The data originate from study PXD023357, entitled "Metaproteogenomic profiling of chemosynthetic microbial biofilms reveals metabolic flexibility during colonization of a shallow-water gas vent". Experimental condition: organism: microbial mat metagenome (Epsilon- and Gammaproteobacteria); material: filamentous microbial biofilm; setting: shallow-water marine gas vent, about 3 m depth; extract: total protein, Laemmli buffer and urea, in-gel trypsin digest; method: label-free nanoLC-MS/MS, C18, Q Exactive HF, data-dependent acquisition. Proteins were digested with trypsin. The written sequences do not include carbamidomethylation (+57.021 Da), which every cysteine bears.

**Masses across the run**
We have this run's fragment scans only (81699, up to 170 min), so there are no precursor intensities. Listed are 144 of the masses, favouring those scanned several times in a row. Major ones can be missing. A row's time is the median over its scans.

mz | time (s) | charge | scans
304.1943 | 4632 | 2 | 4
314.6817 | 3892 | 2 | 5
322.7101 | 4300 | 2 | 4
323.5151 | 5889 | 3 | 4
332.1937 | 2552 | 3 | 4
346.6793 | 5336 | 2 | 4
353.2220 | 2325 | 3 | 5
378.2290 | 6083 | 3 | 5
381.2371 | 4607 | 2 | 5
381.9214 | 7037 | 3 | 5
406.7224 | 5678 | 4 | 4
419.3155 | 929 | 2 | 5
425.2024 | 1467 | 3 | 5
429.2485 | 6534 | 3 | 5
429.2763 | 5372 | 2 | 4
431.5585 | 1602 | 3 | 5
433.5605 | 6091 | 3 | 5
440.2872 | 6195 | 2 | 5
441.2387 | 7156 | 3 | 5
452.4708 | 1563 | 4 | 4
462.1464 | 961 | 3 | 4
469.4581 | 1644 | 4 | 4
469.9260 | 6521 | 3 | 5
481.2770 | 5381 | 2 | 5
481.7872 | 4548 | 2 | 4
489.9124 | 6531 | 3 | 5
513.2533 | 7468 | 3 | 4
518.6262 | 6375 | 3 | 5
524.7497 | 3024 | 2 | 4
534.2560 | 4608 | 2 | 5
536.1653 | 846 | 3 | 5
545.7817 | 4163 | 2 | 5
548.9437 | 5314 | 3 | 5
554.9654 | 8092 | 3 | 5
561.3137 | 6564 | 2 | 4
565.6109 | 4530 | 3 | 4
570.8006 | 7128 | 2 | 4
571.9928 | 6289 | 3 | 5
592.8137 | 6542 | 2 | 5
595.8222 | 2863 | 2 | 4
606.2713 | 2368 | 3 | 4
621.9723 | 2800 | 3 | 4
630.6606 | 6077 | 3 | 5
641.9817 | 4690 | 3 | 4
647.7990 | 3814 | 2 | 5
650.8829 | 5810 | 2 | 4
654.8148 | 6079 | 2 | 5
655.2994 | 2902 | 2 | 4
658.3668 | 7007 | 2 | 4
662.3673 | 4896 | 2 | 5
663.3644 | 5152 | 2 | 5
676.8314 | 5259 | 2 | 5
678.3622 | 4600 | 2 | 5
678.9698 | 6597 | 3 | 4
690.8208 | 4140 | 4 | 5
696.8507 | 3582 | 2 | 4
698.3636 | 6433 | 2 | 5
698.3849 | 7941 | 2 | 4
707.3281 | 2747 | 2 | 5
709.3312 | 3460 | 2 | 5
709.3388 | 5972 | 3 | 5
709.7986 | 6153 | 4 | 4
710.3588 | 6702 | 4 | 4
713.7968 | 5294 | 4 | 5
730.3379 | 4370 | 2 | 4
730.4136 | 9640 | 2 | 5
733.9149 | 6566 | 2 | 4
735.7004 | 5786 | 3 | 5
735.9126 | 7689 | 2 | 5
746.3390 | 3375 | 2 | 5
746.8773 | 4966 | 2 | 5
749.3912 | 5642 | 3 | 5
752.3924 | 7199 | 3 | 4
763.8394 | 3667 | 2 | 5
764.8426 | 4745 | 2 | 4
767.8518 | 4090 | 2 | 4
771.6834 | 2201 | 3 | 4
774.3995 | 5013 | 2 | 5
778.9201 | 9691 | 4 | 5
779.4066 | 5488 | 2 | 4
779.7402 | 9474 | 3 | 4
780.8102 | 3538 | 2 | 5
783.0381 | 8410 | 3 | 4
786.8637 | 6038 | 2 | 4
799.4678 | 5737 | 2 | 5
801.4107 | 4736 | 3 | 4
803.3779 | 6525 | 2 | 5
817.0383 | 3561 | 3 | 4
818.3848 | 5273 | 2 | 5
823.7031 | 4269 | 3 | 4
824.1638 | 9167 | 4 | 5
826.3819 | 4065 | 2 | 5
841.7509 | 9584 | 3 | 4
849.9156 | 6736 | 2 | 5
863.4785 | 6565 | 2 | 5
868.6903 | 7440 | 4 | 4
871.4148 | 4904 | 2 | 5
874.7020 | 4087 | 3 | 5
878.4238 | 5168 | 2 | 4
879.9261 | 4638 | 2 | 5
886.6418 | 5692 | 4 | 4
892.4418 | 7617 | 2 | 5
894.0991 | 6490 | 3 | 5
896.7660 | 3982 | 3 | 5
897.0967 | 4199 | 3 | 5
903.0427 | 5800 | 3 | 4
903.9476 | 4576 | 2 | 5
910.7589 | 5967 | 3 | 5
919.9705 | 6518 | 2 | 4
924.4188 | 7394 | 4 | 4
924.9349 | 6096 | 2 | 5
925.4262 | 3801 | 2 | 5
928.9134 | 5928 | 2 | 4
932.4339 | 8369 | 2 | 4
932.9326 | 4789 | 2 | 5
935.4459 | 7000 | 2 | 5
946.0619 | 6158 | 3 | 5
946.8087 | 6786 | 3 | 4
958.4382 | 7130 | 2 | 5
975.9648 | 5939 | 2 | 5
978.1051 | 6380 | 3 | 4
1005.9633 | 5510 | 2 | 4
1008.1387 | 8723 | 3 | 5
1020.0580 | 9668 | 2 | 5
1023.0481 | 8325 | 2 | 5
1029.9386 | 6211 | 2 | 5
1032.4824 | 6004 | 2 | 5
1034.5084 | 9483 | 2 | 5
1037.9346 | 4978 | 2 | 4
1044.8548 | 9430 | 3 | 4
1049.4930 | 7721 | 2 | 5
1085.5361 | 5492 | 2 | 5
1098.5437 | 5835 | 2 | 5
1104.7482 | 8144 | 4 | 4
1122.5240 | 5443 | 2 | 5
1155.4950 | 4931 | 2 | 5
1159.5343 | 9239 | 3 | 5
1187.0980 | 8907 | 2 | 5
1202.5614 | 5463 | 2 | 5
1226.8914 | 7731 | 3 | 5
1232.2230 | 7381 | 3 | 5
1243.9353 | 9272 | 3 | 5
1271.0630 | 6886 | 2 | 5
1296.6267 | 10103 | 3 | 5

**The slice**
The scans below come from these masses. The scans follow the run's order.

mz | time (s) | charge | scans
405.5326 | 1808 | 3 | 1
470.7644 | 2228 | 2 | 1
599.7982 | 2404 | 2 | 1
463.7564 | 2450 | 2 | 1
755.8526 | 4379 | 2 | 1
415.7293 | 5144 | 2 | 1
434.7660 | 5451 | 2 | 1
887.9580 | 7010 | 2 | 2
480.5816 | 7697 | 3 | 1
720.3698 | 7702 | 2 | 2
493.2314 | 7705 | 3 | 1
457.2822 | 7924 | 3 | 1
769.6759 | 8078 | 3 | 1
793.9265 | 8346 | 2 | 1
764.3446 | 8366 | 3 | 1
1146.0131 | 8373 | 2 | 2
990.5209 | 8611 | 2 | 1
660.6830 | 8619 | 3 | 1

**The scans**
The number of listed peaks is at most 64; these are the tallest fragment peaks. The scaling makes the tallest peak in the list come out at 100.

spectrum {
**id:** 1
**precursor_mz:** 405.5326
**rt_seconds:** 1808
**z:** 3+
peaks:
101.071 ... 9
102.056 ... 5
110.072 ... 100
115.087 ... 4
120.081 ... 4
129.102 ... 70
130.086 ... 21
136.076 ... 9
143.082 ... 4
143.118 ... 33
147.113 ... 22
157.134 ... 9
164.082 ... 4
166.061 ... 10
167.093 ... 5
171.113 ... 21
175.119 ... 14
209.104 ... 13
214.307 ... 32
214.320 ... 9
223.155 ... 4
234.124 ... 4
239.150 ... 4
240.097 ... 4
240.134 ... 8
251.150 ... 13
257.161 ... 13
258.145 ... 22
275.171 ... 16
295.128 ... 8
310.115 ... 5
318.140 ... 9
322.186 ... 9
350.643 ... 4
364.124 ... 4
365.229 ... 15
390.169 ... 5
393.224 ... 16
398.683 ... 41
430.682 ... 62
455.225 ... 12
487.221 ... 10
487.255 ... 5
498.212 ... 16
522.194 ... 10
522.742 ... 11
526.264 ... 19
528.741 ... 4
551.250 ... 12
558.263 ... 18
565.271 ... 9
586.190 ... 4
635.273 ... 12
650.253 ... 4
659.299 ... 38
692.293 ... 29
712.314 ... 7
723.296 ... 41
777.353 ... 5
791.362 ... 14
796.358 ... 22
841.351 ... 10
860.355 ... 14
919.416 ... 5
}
Proposed peptides:
  VAALHGDM[Oxidation]EQK - high, 99%
Assignments: {"Q immonium": 101.071, "E immonium": 102.056, "H immonium": 110.072, "internal-AA-CO": 115.087, "y1-H2O": 129.102, "y1-NH3": 130.086, "internal-AA": 143.082, "a2": 143.118, "y1": 147.113, "b2": 171.113, "internal-LH-CO": 223.155, "internal-LH": 251.150, "y2-H2O": 257.161, "y2-NH3": 258.145, "y2": 275.171, "internal-HGD": 310.115, "internal-ALH": 322.186, "internal-AALH": 393.224, "y7-CH4SO 2+": 398.683, "y7 2+": 430.682, "y8-CH4SO 2+": 455.225, "y8 2+": 487.221, "y9 2+": 522.742, "y10-CH4SO 2+": 526.264, "y4": 551.250, "y10 2+": 558.263, "y6-CH4SO": 659.299, "y6": 723.296, "y7-CH4SO": 796.358, "y7": 860.355}
Apparently also in the isolation window: IEDHAHQVGHCYR [z=4] - y1 175.119, y3 498.212, y4 635.273, y5 692.293, y6 791.362, y7 919.416

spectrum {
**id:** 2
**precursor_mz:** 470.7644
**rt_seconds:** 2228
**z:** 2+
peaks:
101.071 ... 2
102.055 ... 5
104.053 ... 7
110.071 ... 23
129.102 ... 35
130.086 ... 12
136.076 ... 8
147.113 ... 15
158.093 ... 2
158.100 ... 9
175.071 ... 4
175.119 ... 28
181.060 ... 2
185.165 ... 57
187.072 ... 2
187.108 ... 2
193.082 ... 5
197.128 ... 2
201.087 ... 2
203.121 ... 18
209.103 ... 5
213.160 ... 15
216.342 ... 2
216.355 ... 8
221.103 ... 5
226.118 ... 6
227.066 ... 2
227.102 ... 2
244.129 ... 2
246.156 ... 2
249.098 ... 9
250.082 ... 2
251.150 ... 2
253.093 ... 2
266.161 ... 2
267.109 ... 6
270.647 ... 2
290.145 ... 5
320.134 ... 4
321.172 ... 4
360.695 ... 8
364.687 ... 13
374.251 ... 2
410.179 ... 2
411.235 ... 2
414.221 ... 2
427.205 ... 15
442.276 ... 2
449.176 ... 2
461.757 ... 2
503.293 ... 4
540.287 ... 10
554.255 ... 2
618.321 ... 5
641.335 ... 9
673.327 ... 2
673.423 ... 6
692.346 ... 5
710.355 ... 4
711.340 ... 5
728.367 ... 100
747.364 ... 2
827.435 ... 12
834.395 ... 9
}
Proposed peptides:
  LVSTIHDR - high, 99%
Assignments: {"H immonium": 110.071, "y1-NH3": 158.093, "y1": 175.119, "a2": 185.165, "internal-VS": 187.108, "b2": 213.160, "internal-IH": 251.150, "internal-HD": 253.093, "y4 2+": 270.647, "y2": 290.145, "y5 2+": 321.172, "y6 2+": 364.687, "y3-NH3": 410.179, "y7 2+": 414.221, "y3": 427.205, "parent-H2O 2+": 461.757, "y4": 540.287, "y5": 641.335, "y6-H2O": 710.355, "y6-NH3": 711.340, "y6": 728.367, "y7": 827.435}
Apparently also in the isolation window: MVQDAEMNKSEDEARK [z=4] - y1 147.113, y3 374.251, y4 503.293, y5 618.321, y6 747.364, y7 834.395

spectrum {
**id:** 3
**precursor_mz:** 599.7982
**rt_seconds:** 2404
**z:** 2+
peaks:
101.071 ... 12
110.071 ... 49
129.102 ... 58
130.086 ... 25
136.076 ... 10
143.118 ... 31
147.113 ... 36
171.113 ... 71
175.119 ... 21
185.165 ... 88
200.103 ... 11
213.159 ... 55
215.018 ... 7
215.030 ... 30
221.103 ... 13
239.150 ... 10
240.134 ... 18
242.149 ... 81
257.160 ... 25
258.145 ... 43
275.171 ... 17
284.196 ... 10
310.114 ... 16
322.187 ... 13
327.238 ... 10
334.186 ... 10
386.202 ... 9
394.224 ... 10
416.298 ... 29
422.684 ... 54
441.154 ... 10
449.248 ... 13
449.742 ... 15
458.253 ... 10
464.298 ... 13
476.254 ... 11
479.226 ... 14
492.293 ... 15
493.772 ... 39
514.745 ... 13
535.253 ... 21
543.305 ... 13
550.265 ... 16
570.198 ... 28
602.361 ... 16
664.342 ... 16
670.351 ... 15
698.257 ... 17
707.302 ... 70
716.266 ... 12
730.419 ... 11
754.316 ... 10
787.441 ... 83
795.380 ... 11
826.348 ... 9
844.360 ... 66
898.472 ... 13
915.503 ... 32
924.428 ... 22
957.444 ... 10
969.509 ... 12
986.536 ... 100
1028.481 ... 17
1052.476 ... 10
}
Relative to scan 1, the neutral mass is about 15.99 Da lighter. The peaks in common include scan 1's b2, y1 and y2. Moved by the same mass, divided by the ion's charge: that scan's y4 to 535.253, y6 to 707.302, y7 to 844.360, y7 2+ to 422.684, y8 2+ to 479.226.
Proposed peptides:
  VAALHGDMEQK - high, 99%
Assignments: {"Q immonium": 101.071, "H immonium": 110.071, "y1-H2O": 129.102, "y1-NH3": 130.086, "a2": 143.118, "y1": 147.113, "b2": 171.113, "b3": 242.149, "y2-H2O": 257.160, "y2-NH3": 258.145, "y2": 275.171, "internal-HGD": 310.114, "internal-ALH": 322.187, "y3-H2O": 386.202, "y7 2+": 422.684, "internal-HGDM": 441.154, "a5": 464.298, "y8 2+": 479.226, "b5": 492.293, "y9 2+": 514.745, "y4": 535.253, "y10 2+": 550.265, "b7": 664.342, "y6": 707.302, "b8": 795.380, "y7-H2O": 826.348, "y7": 844.360, "b9": 924.428, "y8": 957.444, "y9": 1028.481, "b10": 1052.476}

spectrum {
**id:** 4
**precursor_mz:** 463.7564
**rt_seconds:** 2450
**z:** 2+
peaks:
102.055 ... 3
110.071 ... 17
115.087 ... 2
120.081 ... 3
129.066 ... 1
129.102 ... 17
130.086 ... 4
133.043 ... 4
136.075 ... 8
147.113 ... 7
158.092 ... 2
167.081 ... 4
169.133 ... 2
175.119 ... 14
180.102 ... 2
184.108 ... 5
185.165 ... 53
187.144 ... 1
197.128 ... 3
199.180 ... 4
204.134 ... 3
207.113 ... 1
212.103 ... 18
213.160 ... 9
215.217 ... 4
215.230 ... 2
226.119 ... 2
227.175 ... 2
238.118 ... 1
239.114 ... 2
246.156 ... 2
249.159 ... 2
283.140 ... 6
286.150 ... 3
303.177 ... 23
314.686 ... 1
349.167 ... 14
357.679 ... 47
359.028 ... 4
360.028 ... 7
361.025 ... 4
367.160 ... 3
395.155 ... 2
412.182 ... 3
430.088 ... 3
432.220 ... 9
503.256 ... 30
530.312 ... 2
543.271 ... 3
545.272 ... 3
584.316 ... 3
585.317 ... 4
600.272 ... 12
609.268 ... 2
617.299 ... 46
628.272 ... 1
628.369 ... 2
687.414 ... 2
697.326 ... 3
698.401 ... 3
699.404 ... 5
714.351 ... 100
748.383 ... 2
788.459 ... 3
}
Proposed peptides:
  VIPNAEGAR - high, 98%
Assignments: {"E immonium": 102.055, "internal-GA": 129.066, "y1-NH3": 158.092, "y1": 175.119, "internal-PN-CO": 184.108, "a2": 185.165, "internal-PN": 212.103, "b2": 213.160, "y2": 246.156, "internal-PNA": 283.140, "y3-NH3": 286.150, "y3": 303.177, "y7-NH3 2+": 349.167, "y7 2+": 357.679, "internal-PNAE": 412.182, "y4": 432.220, "y5": 503.256, "y6-NH3": 600.272, "y6": 617.299, "y7-NH3": 697.326, "y7": 714.351}

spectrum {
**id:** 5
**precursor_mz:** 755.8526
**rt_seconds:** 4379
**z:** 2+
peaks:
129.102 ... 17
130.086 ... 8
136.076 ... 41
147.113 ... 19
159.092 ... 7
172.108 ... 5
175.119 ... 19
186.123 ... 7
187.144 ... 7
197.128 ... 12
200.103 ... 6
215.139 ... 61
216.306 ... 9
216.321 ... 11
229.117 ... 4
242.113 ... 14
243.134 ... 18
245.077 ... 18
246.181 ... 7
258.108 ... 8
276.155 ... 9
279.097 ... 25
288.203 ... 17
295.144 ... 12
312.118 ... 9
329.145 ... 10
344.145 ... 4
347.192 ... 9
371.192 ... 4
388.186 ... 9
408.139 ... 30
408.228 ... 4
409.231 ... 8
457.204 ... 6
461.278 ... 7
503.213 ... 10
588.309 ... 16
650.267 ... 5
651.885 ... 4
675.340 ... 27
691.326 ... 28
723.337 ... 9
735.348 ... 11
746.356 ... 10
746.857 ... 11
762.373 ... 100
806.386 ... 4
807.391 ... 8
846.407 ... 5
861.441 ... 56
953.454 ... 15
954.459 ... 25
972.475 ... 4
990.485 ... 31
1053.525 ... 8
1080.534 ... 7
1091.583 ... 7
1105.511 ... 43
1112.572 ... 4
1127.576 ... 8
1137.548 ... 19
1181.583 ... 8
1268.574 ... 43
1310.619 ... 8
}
Proposed peptides:
  EIYDEVSSGNEIR - high, 99%
Assignments: {"Y immonium": 136.076, "y1": 175.119, "a2": 215.139, "internal-EV": 229.117, "b2": 243.134, "internal-DE": 245.077, "internal-YD": 279.097, "y2": 288.203, "internal-DEV": 344.145, "b3-H2O": 388.186, "internal-YDE": 408.139, "b4-H2O": 503.213, "y5": 588.309, "b5": 650.267, "y6": 675.340, "y12 2+": 691.326, "y7": 762.373, "y8": 861.441, "y9-H2O": 972.475, "y9": 990.485, "y10": 1105.511, "y11": 1268.574}

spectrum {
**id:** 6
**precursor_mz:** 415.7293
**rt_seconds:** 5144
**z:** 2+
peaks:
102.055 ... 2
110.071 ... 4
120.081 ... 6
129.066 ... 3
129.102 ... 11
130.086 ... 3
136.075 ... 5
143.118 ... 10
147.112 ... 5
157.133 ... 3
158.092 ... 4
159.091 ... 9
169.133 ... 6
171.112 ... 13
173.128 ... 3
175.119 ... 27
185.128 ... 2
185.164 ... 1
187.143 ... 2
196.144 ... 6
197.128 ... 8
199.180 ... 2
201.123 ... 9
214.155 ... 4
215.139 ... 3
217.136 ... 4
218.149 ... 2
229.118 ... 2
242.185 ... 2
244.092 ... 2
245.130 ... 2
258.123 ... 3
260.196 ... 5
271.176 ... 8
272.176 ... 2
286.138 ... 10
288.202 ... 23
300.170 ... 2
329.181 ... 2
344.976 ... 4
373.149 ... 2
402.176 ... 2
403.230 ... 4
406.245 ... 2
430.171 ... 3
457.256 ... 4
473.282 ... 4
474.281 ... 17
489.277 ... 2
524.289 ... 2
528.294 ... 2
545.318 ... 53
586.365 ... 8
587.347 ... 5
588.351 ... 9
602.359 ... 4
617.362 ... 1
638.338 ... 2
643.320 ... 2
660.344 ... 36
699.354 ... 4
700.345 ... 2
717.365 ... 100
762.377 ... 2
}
Proposed peptides:
  LGDAWLR - high, 99%
Assignments: {"a2": 143.118, "y1-NH3": 158.092, "W immonium": 159.091, "b2": 171.112, "y1": 175.119, "internal-GDA": 244.092, "internal-AW": 258.123, "y2-NH3": 271.176, "internal-WL-CO": 272.176, "b3": 286.138, "y2": 288.202, "internal-WL": 300.170, "internal-DAW": 373.149, "internal-GDAW": 430.171, "y3-NH3": 457.256, "y3": 474.281, "y4-NH3": 528.294, "y4": 545.318, "y5-NH3": 643.320, "y5": 660.344, "y6-H2O": 699.354, "y6-NH3": 700.345, "y6": 717.365}

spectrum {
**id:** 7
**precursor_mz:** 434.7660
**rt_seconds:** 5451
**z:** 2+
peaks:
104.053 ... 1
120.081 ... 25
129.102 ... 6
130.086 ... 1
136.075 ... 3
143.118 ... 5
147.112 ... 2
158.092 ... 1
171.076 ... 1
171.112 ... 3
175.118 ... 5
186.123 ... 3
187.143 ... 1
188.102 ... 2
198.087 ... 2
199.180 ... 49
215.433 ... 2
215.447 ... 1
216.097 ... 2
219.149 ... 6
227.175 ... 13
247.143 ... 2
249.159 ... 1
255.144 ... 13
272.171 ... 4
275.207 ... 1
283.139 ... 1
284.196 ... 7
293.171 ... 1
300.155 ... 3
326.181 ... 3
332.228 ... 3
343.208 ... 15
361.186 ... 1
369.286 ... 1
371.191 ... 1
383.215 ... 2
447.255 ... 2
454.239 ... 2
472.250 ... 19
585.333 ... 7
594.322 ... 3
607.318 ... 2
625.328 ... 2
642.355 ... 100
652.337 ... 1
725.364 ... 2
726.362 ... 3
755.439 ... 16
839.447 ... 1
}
Proposed peptides:
  LLGIEAPR - high, 99%
Assignments: {"internal-LG-CO": 143.118, "y1-NH3": 158.092, "internal-LG": 171.112, "y1": 175.118, "a2": 199.180, "b2": 227.175, "y2-NH3": 255.144, "y2": 272.171, "b3": 284.196, "y5 2+": 293.171, "internal-GIE": 300.155, "y3-NH3": 326.181, "y3": 343.208, "internal-GIEA": 371.191, "y4-H2O": 454.239, "y4": 472.250, "y5": 585.333, "y6-NH3": 625.328, "y6": 642.355, "y7": 755.439}

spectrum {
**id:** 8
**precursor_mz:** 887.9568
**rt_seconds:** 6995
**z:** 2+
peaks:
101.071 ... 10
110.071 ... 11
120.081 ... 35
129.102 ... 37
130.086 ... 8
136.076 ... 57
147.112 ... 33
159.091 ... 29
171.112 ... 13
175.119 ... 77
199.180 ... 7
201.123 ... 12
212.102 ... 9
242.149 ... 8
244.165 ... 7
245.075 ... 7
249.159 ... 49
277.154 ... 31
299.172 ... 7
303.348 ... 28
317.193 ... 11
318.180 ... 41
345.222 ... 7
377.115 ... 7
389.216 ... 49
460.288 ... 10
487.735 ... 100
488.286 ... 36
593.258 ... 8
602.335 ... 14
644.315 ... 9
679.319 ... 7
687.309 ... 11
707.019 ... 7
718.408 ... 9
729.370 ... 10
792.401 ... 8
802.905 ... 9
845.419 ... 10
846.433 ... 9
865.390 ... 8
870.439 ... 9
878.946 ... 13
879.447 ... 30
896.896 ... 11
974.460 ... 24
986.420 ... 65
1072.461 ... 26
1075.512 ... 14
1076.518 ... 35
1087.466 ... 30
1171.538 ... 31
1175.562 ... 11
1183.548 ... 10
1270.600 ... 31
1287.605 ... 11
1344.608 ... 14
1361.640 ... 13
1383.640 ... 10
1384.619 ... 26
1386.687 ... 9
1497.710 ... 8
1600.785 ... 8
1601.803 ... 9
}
Proposed peptides:
  GLFAVVVDENEREAAR - high, 99%
Assignments: {"F immonium": 120.081, "b2": 171.112, "y1": 175.119, "internal-DE": 245.075, "y3": 317.193, "b3": 318.180, "b4": 389.216, "a5": 460.288, "y8 2+": 487.735, "b5": 488.286, "y5": 602.335, "y11 2+": 644.315, "y13 2+": 729.370, "y14 2+": 802.905, "y7": 845.419, "parent-H2O 2+": 878.946, "parent-NH3 2+": 879.447, "y8": 974.460, "y9-NH3": 1072.461, "y10-NH3": 1171.538, "y11-NH3": 1270.600, "y12": 1386.687, "b15": 1600.785}

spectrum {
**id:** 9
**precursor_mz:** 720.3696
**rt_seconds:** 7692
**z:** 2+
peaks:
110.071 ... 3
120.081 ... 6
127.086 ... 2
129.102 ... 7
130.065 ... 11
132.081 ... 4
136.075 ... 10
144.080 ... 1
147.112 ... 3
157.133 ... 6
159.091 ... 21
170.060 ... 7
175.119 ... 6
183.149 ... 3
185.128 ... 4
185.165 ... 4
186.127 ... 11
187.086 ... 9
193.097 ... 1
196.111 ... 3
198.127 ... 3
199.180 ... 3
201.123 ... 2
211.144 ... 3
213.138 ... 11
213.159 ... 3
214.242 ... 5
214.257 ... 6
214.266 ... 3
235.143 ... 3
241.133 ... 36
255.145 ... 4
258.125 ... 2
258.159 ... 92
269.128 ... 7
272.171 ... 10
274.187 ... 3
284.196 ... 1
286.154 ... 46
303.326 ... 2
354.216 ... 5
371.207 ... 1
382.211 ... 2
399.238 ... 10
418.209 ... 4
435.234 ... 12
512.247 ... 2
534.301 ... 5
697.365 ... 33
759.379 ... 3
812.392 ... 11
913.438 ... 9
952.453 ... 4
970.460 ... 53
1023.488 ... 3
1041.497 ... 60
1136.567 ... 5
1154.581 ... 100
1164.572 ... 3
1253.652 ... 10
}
Proposed peptides:
  WVLAGTDYVYPR - high, 99%
Assignments: {"Y immonium": 136.075, "internal-LA-CO": 157.133, "W immonium": 159.091, "y1": 175.119, "internal-LA": 185.128, "internal-VL-CO": 185.165, "internal-VL": 213.159, "y2-NH3": 255.145, "a2": 258.159, "y2": 272.171, "internal-VLA": 284.196, "b2": 286.154, "b3": 399.238, "y3-NH3": 418.209, "y3": 435.234, "y9-H2O 2+": 512.247, "y4": 534.301, "y5": 697.365, "y6": 812.392, "y7": 913.438, "y8-H2O": 952.453, "y8": 970.460, "y9-H2O": 1023.488, "y9": 1041.497, "y10-H2O": 1136.567, "y10": 1154.581, "y11": 1253.652}

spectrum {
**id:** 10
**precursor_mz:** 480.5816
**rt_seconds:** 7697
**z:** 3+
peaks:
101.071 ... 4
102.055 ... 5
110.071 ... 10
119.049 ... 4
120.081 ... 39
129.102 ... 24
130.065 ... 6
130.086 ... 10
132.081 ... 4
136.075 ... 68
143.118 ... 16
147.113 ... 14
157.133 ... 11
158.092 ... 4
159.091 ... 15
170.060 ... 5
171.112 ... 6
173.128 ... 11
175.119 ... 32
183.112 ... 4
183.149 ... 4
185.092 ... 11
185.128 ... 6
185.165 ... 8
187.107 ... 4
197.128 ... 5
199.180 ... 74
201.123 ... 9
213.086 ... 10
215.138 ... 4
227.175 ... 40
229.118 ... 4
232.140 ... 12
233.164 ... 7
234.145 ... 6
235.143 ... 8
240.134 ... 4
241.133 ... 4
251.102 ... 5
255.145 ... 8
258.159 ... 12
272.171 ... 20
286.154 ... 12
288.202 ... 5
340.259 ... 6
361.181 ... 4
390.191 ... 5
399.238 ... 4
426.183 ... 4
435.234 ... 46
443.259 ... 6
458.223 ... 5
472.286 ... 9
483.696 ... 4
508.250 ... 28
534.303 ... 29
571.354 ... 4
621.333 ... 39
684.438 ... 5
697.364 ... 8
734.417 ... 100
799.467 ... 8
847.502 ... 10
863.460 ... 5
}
Same neutral mass as scan 9, at another charge and at about the same time. Recurring here: scan 9's b2, b3, y1, y2, y3, y4 and y5.
Proposed peptides:
  WVLAGTDYVYPR - high, 99%
Assignments: {"Y immonium": 136.075, "y1-NH3": 158.092, "W immonium": 159.091, "y1": 175.119, "y2-NH3": 255.145, "a2": 258.159, "y2": 272.171, "b2": 286.154, "b3": 399.238, "y3": 435.234, "y4": 534.303, "y5": 697.364}

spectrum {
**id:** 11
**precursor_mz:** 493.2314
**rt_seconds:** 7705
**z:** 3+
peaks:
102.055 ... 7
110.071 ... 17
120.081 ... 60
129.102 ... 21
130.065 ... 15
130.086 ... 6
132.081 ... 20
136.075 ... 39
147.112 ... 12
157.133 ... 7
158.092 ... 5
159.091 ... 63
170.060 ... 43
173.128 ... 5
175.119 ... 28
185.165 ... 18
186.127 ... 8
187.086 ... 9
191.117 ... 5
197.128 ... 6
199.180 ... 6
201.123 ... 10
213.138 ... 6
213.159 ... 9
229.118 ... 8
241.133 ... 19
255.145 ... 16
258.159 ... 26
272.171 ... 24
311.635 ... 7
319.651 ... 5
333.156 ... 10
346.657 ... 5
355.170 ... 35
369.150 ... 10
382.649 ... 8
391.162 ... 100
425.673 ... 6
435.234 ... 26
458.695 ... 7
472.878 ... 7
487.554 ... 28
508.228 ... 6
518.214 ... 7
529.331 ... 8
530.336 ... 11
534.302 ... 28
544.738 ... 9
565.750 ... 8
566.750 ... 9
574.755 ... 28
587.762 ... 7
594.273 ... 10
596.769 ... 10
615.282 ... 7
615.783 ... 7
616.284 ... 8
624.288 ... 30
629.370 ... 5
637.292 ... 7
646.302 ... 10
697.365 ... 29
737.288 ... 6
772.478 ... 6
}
Compared with scan 9, this peptide measures about 37.95 Da heavier. The peaks in common include that scan's y1, y2, y3, y4 and y5.
Proposed peptides:
  WVLAGTDYVYPR with a calcium ion in place of two protons (+37.947 Da); the site is not settled - fairly high, 90%
Assignments: {"Y immonium": 136.075, "y1-NH3": 158.092, "W immonium": 159.091, "y1": 175.119, "y2-NH3": 255.145, "a2": 258.159, "y2": 272.171, "y6 2+": 425.673, "y3": 435.234, "parent-NH3 3+": 487.554, "y4": 534.302, "y10-H2O 2+": 587.762, "y10 2+": 596.769, "y11-H2O 2+": 637.292, "y11 2+": 646.302, "y5": 697.365}

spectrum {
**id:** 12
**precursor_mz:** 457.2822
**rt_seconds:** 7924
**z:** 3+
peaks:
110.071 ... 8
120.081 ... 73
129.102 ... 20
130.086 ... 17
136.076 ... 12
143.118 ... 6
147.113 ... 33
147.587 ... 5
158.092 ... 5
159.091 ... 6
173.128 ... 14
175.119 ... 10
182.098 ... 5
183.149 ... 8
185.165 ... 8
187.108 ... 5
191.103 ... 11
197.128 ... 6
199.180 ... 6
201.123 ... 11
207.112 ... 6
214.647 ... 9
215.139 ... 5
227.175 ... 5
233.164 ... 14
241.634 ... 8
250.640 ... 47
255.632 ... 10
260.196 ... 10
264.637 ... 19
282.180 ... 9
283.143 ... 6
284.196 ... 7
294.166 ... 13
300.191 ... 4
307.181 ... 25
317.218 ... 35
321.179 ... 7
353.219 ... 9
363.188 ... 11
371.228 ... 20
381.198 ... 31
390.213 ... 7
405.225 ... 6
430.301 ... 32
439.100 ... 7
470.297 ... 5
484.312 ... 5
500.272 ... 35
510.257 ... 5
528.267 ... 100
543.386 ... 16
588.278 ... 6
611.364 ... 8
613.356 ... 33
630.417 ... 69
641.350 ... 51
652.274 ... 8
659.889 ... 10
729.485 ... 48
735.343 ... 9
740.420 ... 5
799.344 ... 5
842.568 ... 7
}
Proposed peptides:
  RHSFIVSLLGIK - high, 99%
Assignments: {"H immonium": 110.071, "F immonium": 120.081, "y1-H2O": 129.102, "y1-NH3": 130.086, "y1": 147.113, "b2 2+": 147.587, "internal-SL-CO": 173.128, "b3-H2O 2+": 182.098, "internal-VS": 187.108, "b3 2+": 191.103, "internal-LL-CO": 199.180, "internal-SL": 201.123, "internal-LL": 227.175, "b4-H2O 2+": 255.632, "y2": 260.196, "b4 2+": 264.637, "internal-LLG": 284.196, "b2": 294.166, "y3-NH3": 300.191, "y3": 317.218, "b5 2+": 321.179, "b3-H2O": 363.188, "internal-SLLG": 371.228, "b3": 381.198, "b7-H2O 2+": 405.225, "y4": 430.301, "a4": 500.272, "b4-H2O": 510.257, "b4": 528.267, "y5": 543.386, "a5": 613.356, "y6": 630.417, "b5": 641.350, "y7": 729.485, "b6": 740.420, "y8": 842.568}

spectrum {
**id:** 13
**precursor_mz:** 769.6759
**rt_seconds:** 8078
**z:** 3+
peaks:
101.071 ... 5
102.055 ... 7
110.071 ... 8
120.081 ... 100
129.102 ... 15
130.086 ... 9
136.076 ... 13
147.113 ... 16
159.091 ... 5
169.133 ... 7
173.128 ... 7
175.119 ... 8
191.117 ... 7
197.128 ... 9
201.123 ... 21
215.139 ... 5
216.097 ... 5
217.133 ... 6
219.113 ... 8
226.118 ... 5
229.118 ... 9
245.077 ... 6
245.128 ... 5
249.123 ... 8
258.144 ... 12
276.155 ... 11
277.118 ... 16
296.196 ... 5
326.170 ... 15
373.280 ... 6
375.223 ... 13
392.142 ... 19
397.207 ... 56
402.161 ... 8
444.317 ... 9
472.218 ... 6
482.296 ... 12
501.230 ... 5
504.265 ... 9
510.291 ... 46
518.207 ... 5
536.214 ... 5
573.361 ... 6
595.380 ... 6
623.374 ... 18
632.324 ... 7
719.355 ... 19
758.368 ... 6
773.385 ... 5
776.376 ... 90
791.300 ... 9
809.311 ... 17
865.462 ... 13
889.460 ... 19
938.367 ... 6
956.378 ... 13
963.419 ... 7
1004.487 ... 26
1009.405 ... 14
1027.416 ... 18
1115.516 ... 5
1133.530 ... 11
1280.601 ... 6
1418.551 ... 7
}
Proposed peptides:
  SGPFM[Oxidation]GSEFAFEDLGSQEVEK - high, 99%
Assignments: {"Q immonium": 101.071, "E immonium": 102.055, "F immonium": 120.081, "y1-H2O": 129.102, "y1-NH3": 130.086, "y1": 147.113, "internal-FA-CO": 191.117, "internal-DL-CO": 201.123, "internal-SQ": 216.097, "internal-PF-CO": 217.133, "internal-FA": 219.113, "internal-DL": 229.118, "internal-ED": 245.077, "internal-PF": 245.128, "internal-EF-CO": 249.123, "y2-H2O": 258.144, "y2": 276.155, "internal-EF": 277.118, "y3": 375.223, "internal-FED": 392.142, "internal-GSQE": 402.161, "b5-CH4SO": 472.218, "y4": 504.265, "b5-H2O": 518.207, "b5": 536.214, "y5": 632.324, "y6": 719.355, "y7-H2O": 758.368, "y7": 776.376, "b8-H2O": 791.300, "b8": 809.311, "y8": 889.460, "b9-H2O": 938.367, "b9": 956.378, "b10-CH4SO": 963.419, "y9": 1004.487, "b10-H2O": 1009.405, "b10": 1027.416, "y10-H2O": 1115.516, "y10": 1133.530, "y11": 1280.601, "b13": 1418.551}

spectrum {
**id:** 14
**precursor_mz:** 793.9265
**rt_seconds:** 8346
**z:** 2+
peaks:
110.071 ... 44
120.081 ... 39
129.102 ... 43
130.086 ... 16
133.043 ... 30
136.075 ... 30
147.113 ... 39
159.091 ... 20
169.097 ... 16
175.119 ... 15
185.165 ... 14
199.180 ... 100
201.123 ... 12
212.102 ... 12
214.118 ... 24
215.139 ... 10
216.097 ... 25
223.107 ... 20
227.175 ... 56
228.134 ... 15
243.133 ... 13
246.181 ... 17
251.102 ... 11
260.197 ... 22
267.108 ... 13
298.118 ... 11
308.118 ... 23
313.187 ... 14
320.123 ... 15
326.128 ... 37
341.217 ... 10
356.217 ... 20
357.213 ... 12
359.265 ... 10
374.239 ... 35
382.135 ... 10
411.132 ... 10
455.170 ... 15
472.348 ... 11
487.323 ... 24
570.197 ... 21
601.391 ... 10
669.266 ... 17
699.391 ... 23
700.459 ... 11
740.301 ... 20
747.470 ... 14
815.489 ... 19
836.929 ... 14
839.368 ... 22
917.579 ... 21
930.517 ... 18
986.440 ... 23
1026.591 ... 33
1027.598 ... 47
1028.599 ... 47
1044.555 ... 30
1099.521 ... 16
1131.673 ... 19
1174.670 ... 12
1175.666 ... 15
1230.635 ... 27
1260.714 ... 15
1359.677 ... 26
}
Proposed peptides:
  GMHEDVAVFIINLK picked at isotope +1 - high, 99%
Assignments: {"H immonium": 110.071, "F immonium": 120.081, "y1-H2O": 129.102, "y1-NH3": 130.086, "y1": 147.113, "y2": 260.197, "b3-H2O": 308.118, "b3": 326.128, "internal-IIN": 341.217, "y3-NH3": 357.213, "y3": 374.239, "internal-HED": 382.135, "b4": 455.170, "y4": 487.323, "b5": 570.197, "b6": 669.266, "y12 2+": 699.391, "b7": 740.301, "y6": 747.470, "b8": 839.368, "y8": 917.579, "b9": 986.440, "b10": 1099.521, "y10": 1131.673, "y11": 1260.714}

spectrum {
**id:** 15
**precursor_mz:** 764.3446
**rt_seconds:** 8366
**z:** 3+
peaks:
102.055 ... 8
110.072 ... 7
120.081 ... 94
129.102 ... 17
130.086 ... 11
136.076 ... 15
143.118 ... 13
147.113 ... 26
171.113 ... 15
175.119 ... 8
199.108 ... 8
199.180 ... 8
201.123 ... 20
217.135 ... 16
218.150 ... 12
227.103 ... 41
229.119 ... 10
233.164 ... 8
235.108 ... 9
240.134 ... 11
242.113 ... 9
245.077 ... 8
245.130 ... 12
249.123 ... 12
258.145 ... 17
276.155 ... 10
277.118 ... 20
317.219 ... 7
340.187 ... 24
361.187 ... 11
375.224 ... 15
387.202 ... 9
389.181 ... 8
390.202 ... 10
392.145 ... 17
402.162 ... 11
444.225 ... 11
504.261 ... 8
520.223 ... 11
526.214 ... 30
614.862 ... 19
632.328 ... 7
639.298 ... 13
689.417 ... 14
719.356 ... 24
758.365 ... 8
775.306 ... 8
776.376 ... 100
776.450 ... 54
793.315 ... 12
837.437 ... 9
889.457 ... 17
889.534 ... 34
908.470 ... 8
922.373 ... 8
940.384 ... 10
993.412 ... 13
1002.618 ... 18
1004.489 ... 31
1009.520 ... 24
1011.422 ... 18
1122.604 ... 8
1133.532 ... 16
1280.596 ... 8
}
Relative to scan 13, this peptide measures about 15.99 Da lighter. Recurring here: scan 13's y4, y5, y6, y7, y8, y9, y10 and y11. Shifted by that mass: scan 13's b5 to 520.223, b8 to 793.315, b9 to 940.384, b10 to 1011.422.
Proposed peptides:
  SGPFMGSEFAFEDLGSQEVEK - high, 99%
Assignments: {"E immonium": 102.055, "F immonium": 120.081, "y1-H2O": 129.102, "y1-NH3": 130.086, "internal-LG-CO": 143.118, "y1": 147.113, "internal-LG": 171.113, "internal-DL-CO": 201.123, "internal-PF-CO": 217.135, "internal-DL": 229.119, "b3": 242.113, "internal-ED": 245.077, "internal-PF": 245.130, "internal-EF-CO": 249.123, "y2-H2O": 258.145, "y2": 276.155, "internal-EF": 277.118, "a4": 361.187, "y3": 375.224, "b4": 389.181, "internal-FED": 392.145, "internal-GSQE": 402.162, "y4": 504.261, "b5": 520.223, "y5": 632.328, "y6": 719.356, "y7-H2O": 758.365, "b8-H2O": 775.306, "y7": 776.376, "b8": 793.315, "y8": 889.457, "b9-H2O": 922.373, "b9": 940.384, "b10-H2O": 993.412, "y9": 1004.489, "b10": 1011.422, "y10": 1133.532, "y11": 1280.596}

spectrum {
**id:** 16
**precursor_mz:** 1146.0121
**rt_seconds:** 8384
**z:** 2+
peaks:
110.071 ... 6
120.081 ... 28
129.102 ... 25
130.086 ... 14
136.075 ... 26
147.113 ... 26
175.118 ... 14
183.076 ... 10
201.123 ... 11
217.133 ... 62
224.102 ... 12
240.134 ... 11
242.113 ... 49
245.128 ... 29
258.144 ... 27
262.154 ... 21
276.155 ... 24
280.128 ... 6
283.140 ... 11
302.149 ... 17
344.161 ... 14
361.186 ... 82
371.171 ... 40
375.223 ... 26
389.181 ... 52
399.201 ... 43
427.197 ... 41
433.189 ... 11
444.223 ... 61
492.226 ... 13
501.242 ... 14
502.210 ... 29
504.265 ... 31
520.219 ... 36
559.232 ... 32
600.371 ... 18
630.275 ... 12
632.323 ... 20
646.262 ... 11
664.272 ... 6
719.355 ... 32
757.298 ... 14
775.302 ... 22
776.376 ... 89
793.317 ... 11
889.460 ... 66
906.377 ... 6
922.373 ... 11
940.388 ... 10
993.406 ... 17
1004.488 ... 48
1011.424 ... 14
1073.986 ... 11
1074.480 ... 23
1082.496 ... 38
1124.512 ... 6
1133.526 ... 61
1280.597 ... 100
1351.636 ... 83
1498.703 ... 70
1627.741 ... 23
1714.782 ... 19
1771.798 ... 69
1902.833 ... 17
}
Same neutral mass as scan 15, at another charge and at about the same time. The peaks in common include scan 15's y4, y5, y6, y7, y8, y9, y10 and y11.
Proposed peptides:
  SGPFMGSEFAFEDLGSQEVEK - high, 99%
Assignments: {"F immonium": 120.081, "y1-H2O": 129.102, "y1-NH3": 130.086, "y1": 147.113, "internal-PF-CO": 217.133, "b3-H2O": 224.102, "b3": 242.113, "internal-PF": 245.128, "y2-H2O": 258.144, "y2": 276.155, "internal-GPF": 302.149, "a4": 361.186, "b4-H2O": 371.171, "y3": 375.223, "b4": 389.181, "internal-GPFM": 433.189, "a5": 492.226, "b5-H2O": 502.210, "y4": 504.265, "b5": 520.219, "b6-H2O": 559.232, "y5": 632.323, "b7-H2O": 646.262, "b7": 664.272, "y6": 719.355, "b8-H2O": 775.302, "y7": 776.376, "b8": 793.317, "y8": 889.460, "b9-H2O": 922.373, "b9": 940.388, "b10-H2O": 993.406, "y9": 1004.488, "b10": 1011.424, "y19 2+": 1073.986, "y19 2+ iso1": 1074.480, "y10": 1133.526, "y11": 1280.597, "y12": 1351.636, "y13": 1498.703, "y14": 1627.741, "y15": 1714.782, "y16": 1771.798, "y17": 1902.833}

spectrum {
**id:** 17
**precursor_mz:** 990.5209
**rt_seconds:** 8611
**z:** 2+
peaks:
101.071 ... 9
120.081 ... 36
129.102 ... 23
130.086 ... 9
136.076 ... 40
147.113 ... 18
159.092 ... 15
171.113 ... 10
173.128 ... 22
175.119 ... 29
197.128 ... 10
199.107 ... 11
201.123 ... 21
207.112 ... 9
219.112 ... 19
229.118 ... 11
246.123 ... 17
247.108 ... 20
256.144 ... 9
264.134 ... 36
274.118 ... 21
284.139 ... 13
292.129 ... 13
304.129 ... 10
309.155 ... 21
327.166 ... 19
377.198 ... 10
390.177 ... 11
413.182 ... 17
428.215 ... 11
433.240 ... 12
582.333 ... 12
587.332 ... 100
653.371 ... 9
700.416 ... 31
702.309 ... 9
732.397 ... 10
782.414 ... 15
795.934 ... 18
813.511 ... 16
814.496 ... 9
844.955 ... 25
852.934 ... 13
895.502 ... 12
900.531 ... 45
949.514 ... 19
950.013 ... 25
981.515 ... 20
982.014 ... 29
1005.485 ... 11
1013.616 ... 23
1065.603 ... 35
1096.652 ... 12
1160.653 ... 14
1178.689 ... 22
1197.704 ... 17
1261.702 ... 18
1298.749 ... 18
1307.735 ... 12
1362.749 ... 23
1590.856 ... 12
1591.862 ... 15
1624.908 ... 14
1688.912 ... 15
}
Proposed peptides:
  FAGNPWELGLIEAHNALK - high, 99%
Assignments: {"F immonium": 120.081, "y1-H2O": 129.102, "y1-NH3": 130.086, "y1": 147.113, "W immonium": 159.092, "b2": 219.112, "b4": 390.177, "internal-PWE": 413.182, "y5": 582.333, "y6": 653.371, "y7": 782.414, "y14 2+": 795.934, "y8": 895.502, "parent-H2O 2+": 981.515, "parent-NH3 2+": 982.014, "y10": 1065.603, "y11": 1178.689, "y12": 1307.735, "y14": 1590.856, "y14 iso1": 1591.862}

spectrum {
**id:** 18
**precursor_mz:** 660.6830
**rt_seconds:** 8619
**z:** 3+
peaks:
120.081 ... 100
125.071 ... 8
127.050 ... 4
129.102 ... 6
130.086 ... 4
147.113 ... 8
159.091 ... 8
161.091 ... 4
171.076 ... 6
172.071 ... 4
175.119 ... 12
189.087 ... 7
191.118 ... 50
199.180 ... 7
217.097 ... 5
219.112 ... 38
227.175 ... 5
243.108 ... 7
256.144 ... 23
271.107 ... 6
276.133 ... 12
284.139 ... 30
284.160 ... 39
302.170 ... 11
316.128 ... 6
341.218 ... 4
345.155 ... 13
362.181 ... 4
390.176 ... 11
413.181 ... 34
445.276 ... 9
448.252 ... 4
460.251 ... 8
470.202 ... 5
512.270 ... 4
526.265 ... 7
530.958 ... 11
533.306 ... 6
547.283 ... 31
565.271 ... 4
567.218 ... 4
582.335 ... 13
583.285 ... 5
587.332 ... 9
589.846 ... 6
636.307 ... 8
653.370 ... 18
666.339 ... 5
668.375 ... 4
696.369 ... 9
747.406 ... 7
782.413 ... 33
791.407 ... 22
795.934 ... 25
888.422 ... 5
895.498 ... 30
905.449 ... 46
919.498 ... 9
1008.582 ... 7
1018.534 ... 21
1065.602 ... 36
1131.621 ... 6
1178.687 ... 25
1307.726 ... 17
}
Same neutral mass as scan 17, in a different charge state and at about the same time. Recurring here: that scan's y5, y6, y7, y8, y10, y11, y12 and y14 2+.
Proposed peptides:
  FAGNPWELGLIEAHNALK - high, 99%
Assignments: {"F immonium": 120.081, "y1-H2O": 129.102, "y1-NH3": 130.086, "y1": 147.113, "W immonium": 159.091, "internal-GN": 172.071, "a2": 191.118, "internal-LI-CO": 199.180, "b2": 219.112, "internal-LI": 227.175, "internal-AGN": 243.108, "internal-PW-CO": 256.144, "b3": 276.133, "internal-PW": 284.139, "internal-WE": 316.128, "a4": 362.181, "b4": 390.176, "internal-PWE": 413.181, "y4": 445.276, "y8 2+": 448.252, "b5-NH3": 470.202, "internal-PWEL": 526.265, "y10 2+": 533.306, "y5": 582.335, "internal-PWELG": 583.285, "y11 2+": 589.846, "y6": 653.370, "internal-PWELGL": 696.369, "y13 2+": 747.406, "y7": 782.413, "y14 2+": 795.934, "y8": 895.498, "y9": 1008.582, "y10": 1065.602, "y11": 1178.687, "y12": 1307.726}

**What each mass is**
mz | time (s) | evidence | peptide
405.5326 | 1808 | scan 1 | VAALHGDM[Oxidation]EQK
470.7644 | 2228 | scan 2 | LVSTIHDR
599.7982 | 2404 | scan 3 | VAALHGDMEQK
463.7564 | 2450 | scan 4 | VIPNAEGAR
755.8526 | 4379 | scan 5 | EIYDEVSSGNEIR
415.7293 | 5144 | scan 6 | LGDAWLR
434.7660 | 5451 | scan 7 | LLGIEAPR
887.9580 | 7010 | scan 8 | GLFAVVVDENEREAAR
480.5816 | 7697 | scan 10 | WVLAGTDYVYPR
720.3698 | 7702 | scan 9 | WVLAGTDYVYPR
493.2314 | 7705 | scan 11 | WVLAGTDYVYPR, carrying a calcium ion in place of two protons (+37.947 Da) at an undetermined site
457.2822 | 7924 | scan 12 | RHSFIVSLLGIK
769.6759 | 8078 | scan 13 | SGPFM[Oxidation]GSEFAFEDLGSQEVEK
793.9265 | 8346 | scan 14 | GMHEDVAVFIINLK picked at isotope +1
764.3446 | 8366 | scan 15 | SGPFMGSEFAFEDLGSQEVEK
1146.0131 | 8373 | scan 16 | SGPFMGSEFAFEDLGSQEVEK
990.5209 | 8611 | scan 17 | FAGNPWELGLIEAHNALK
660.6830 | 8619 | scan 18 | FAGNPWELGLIEAHNALK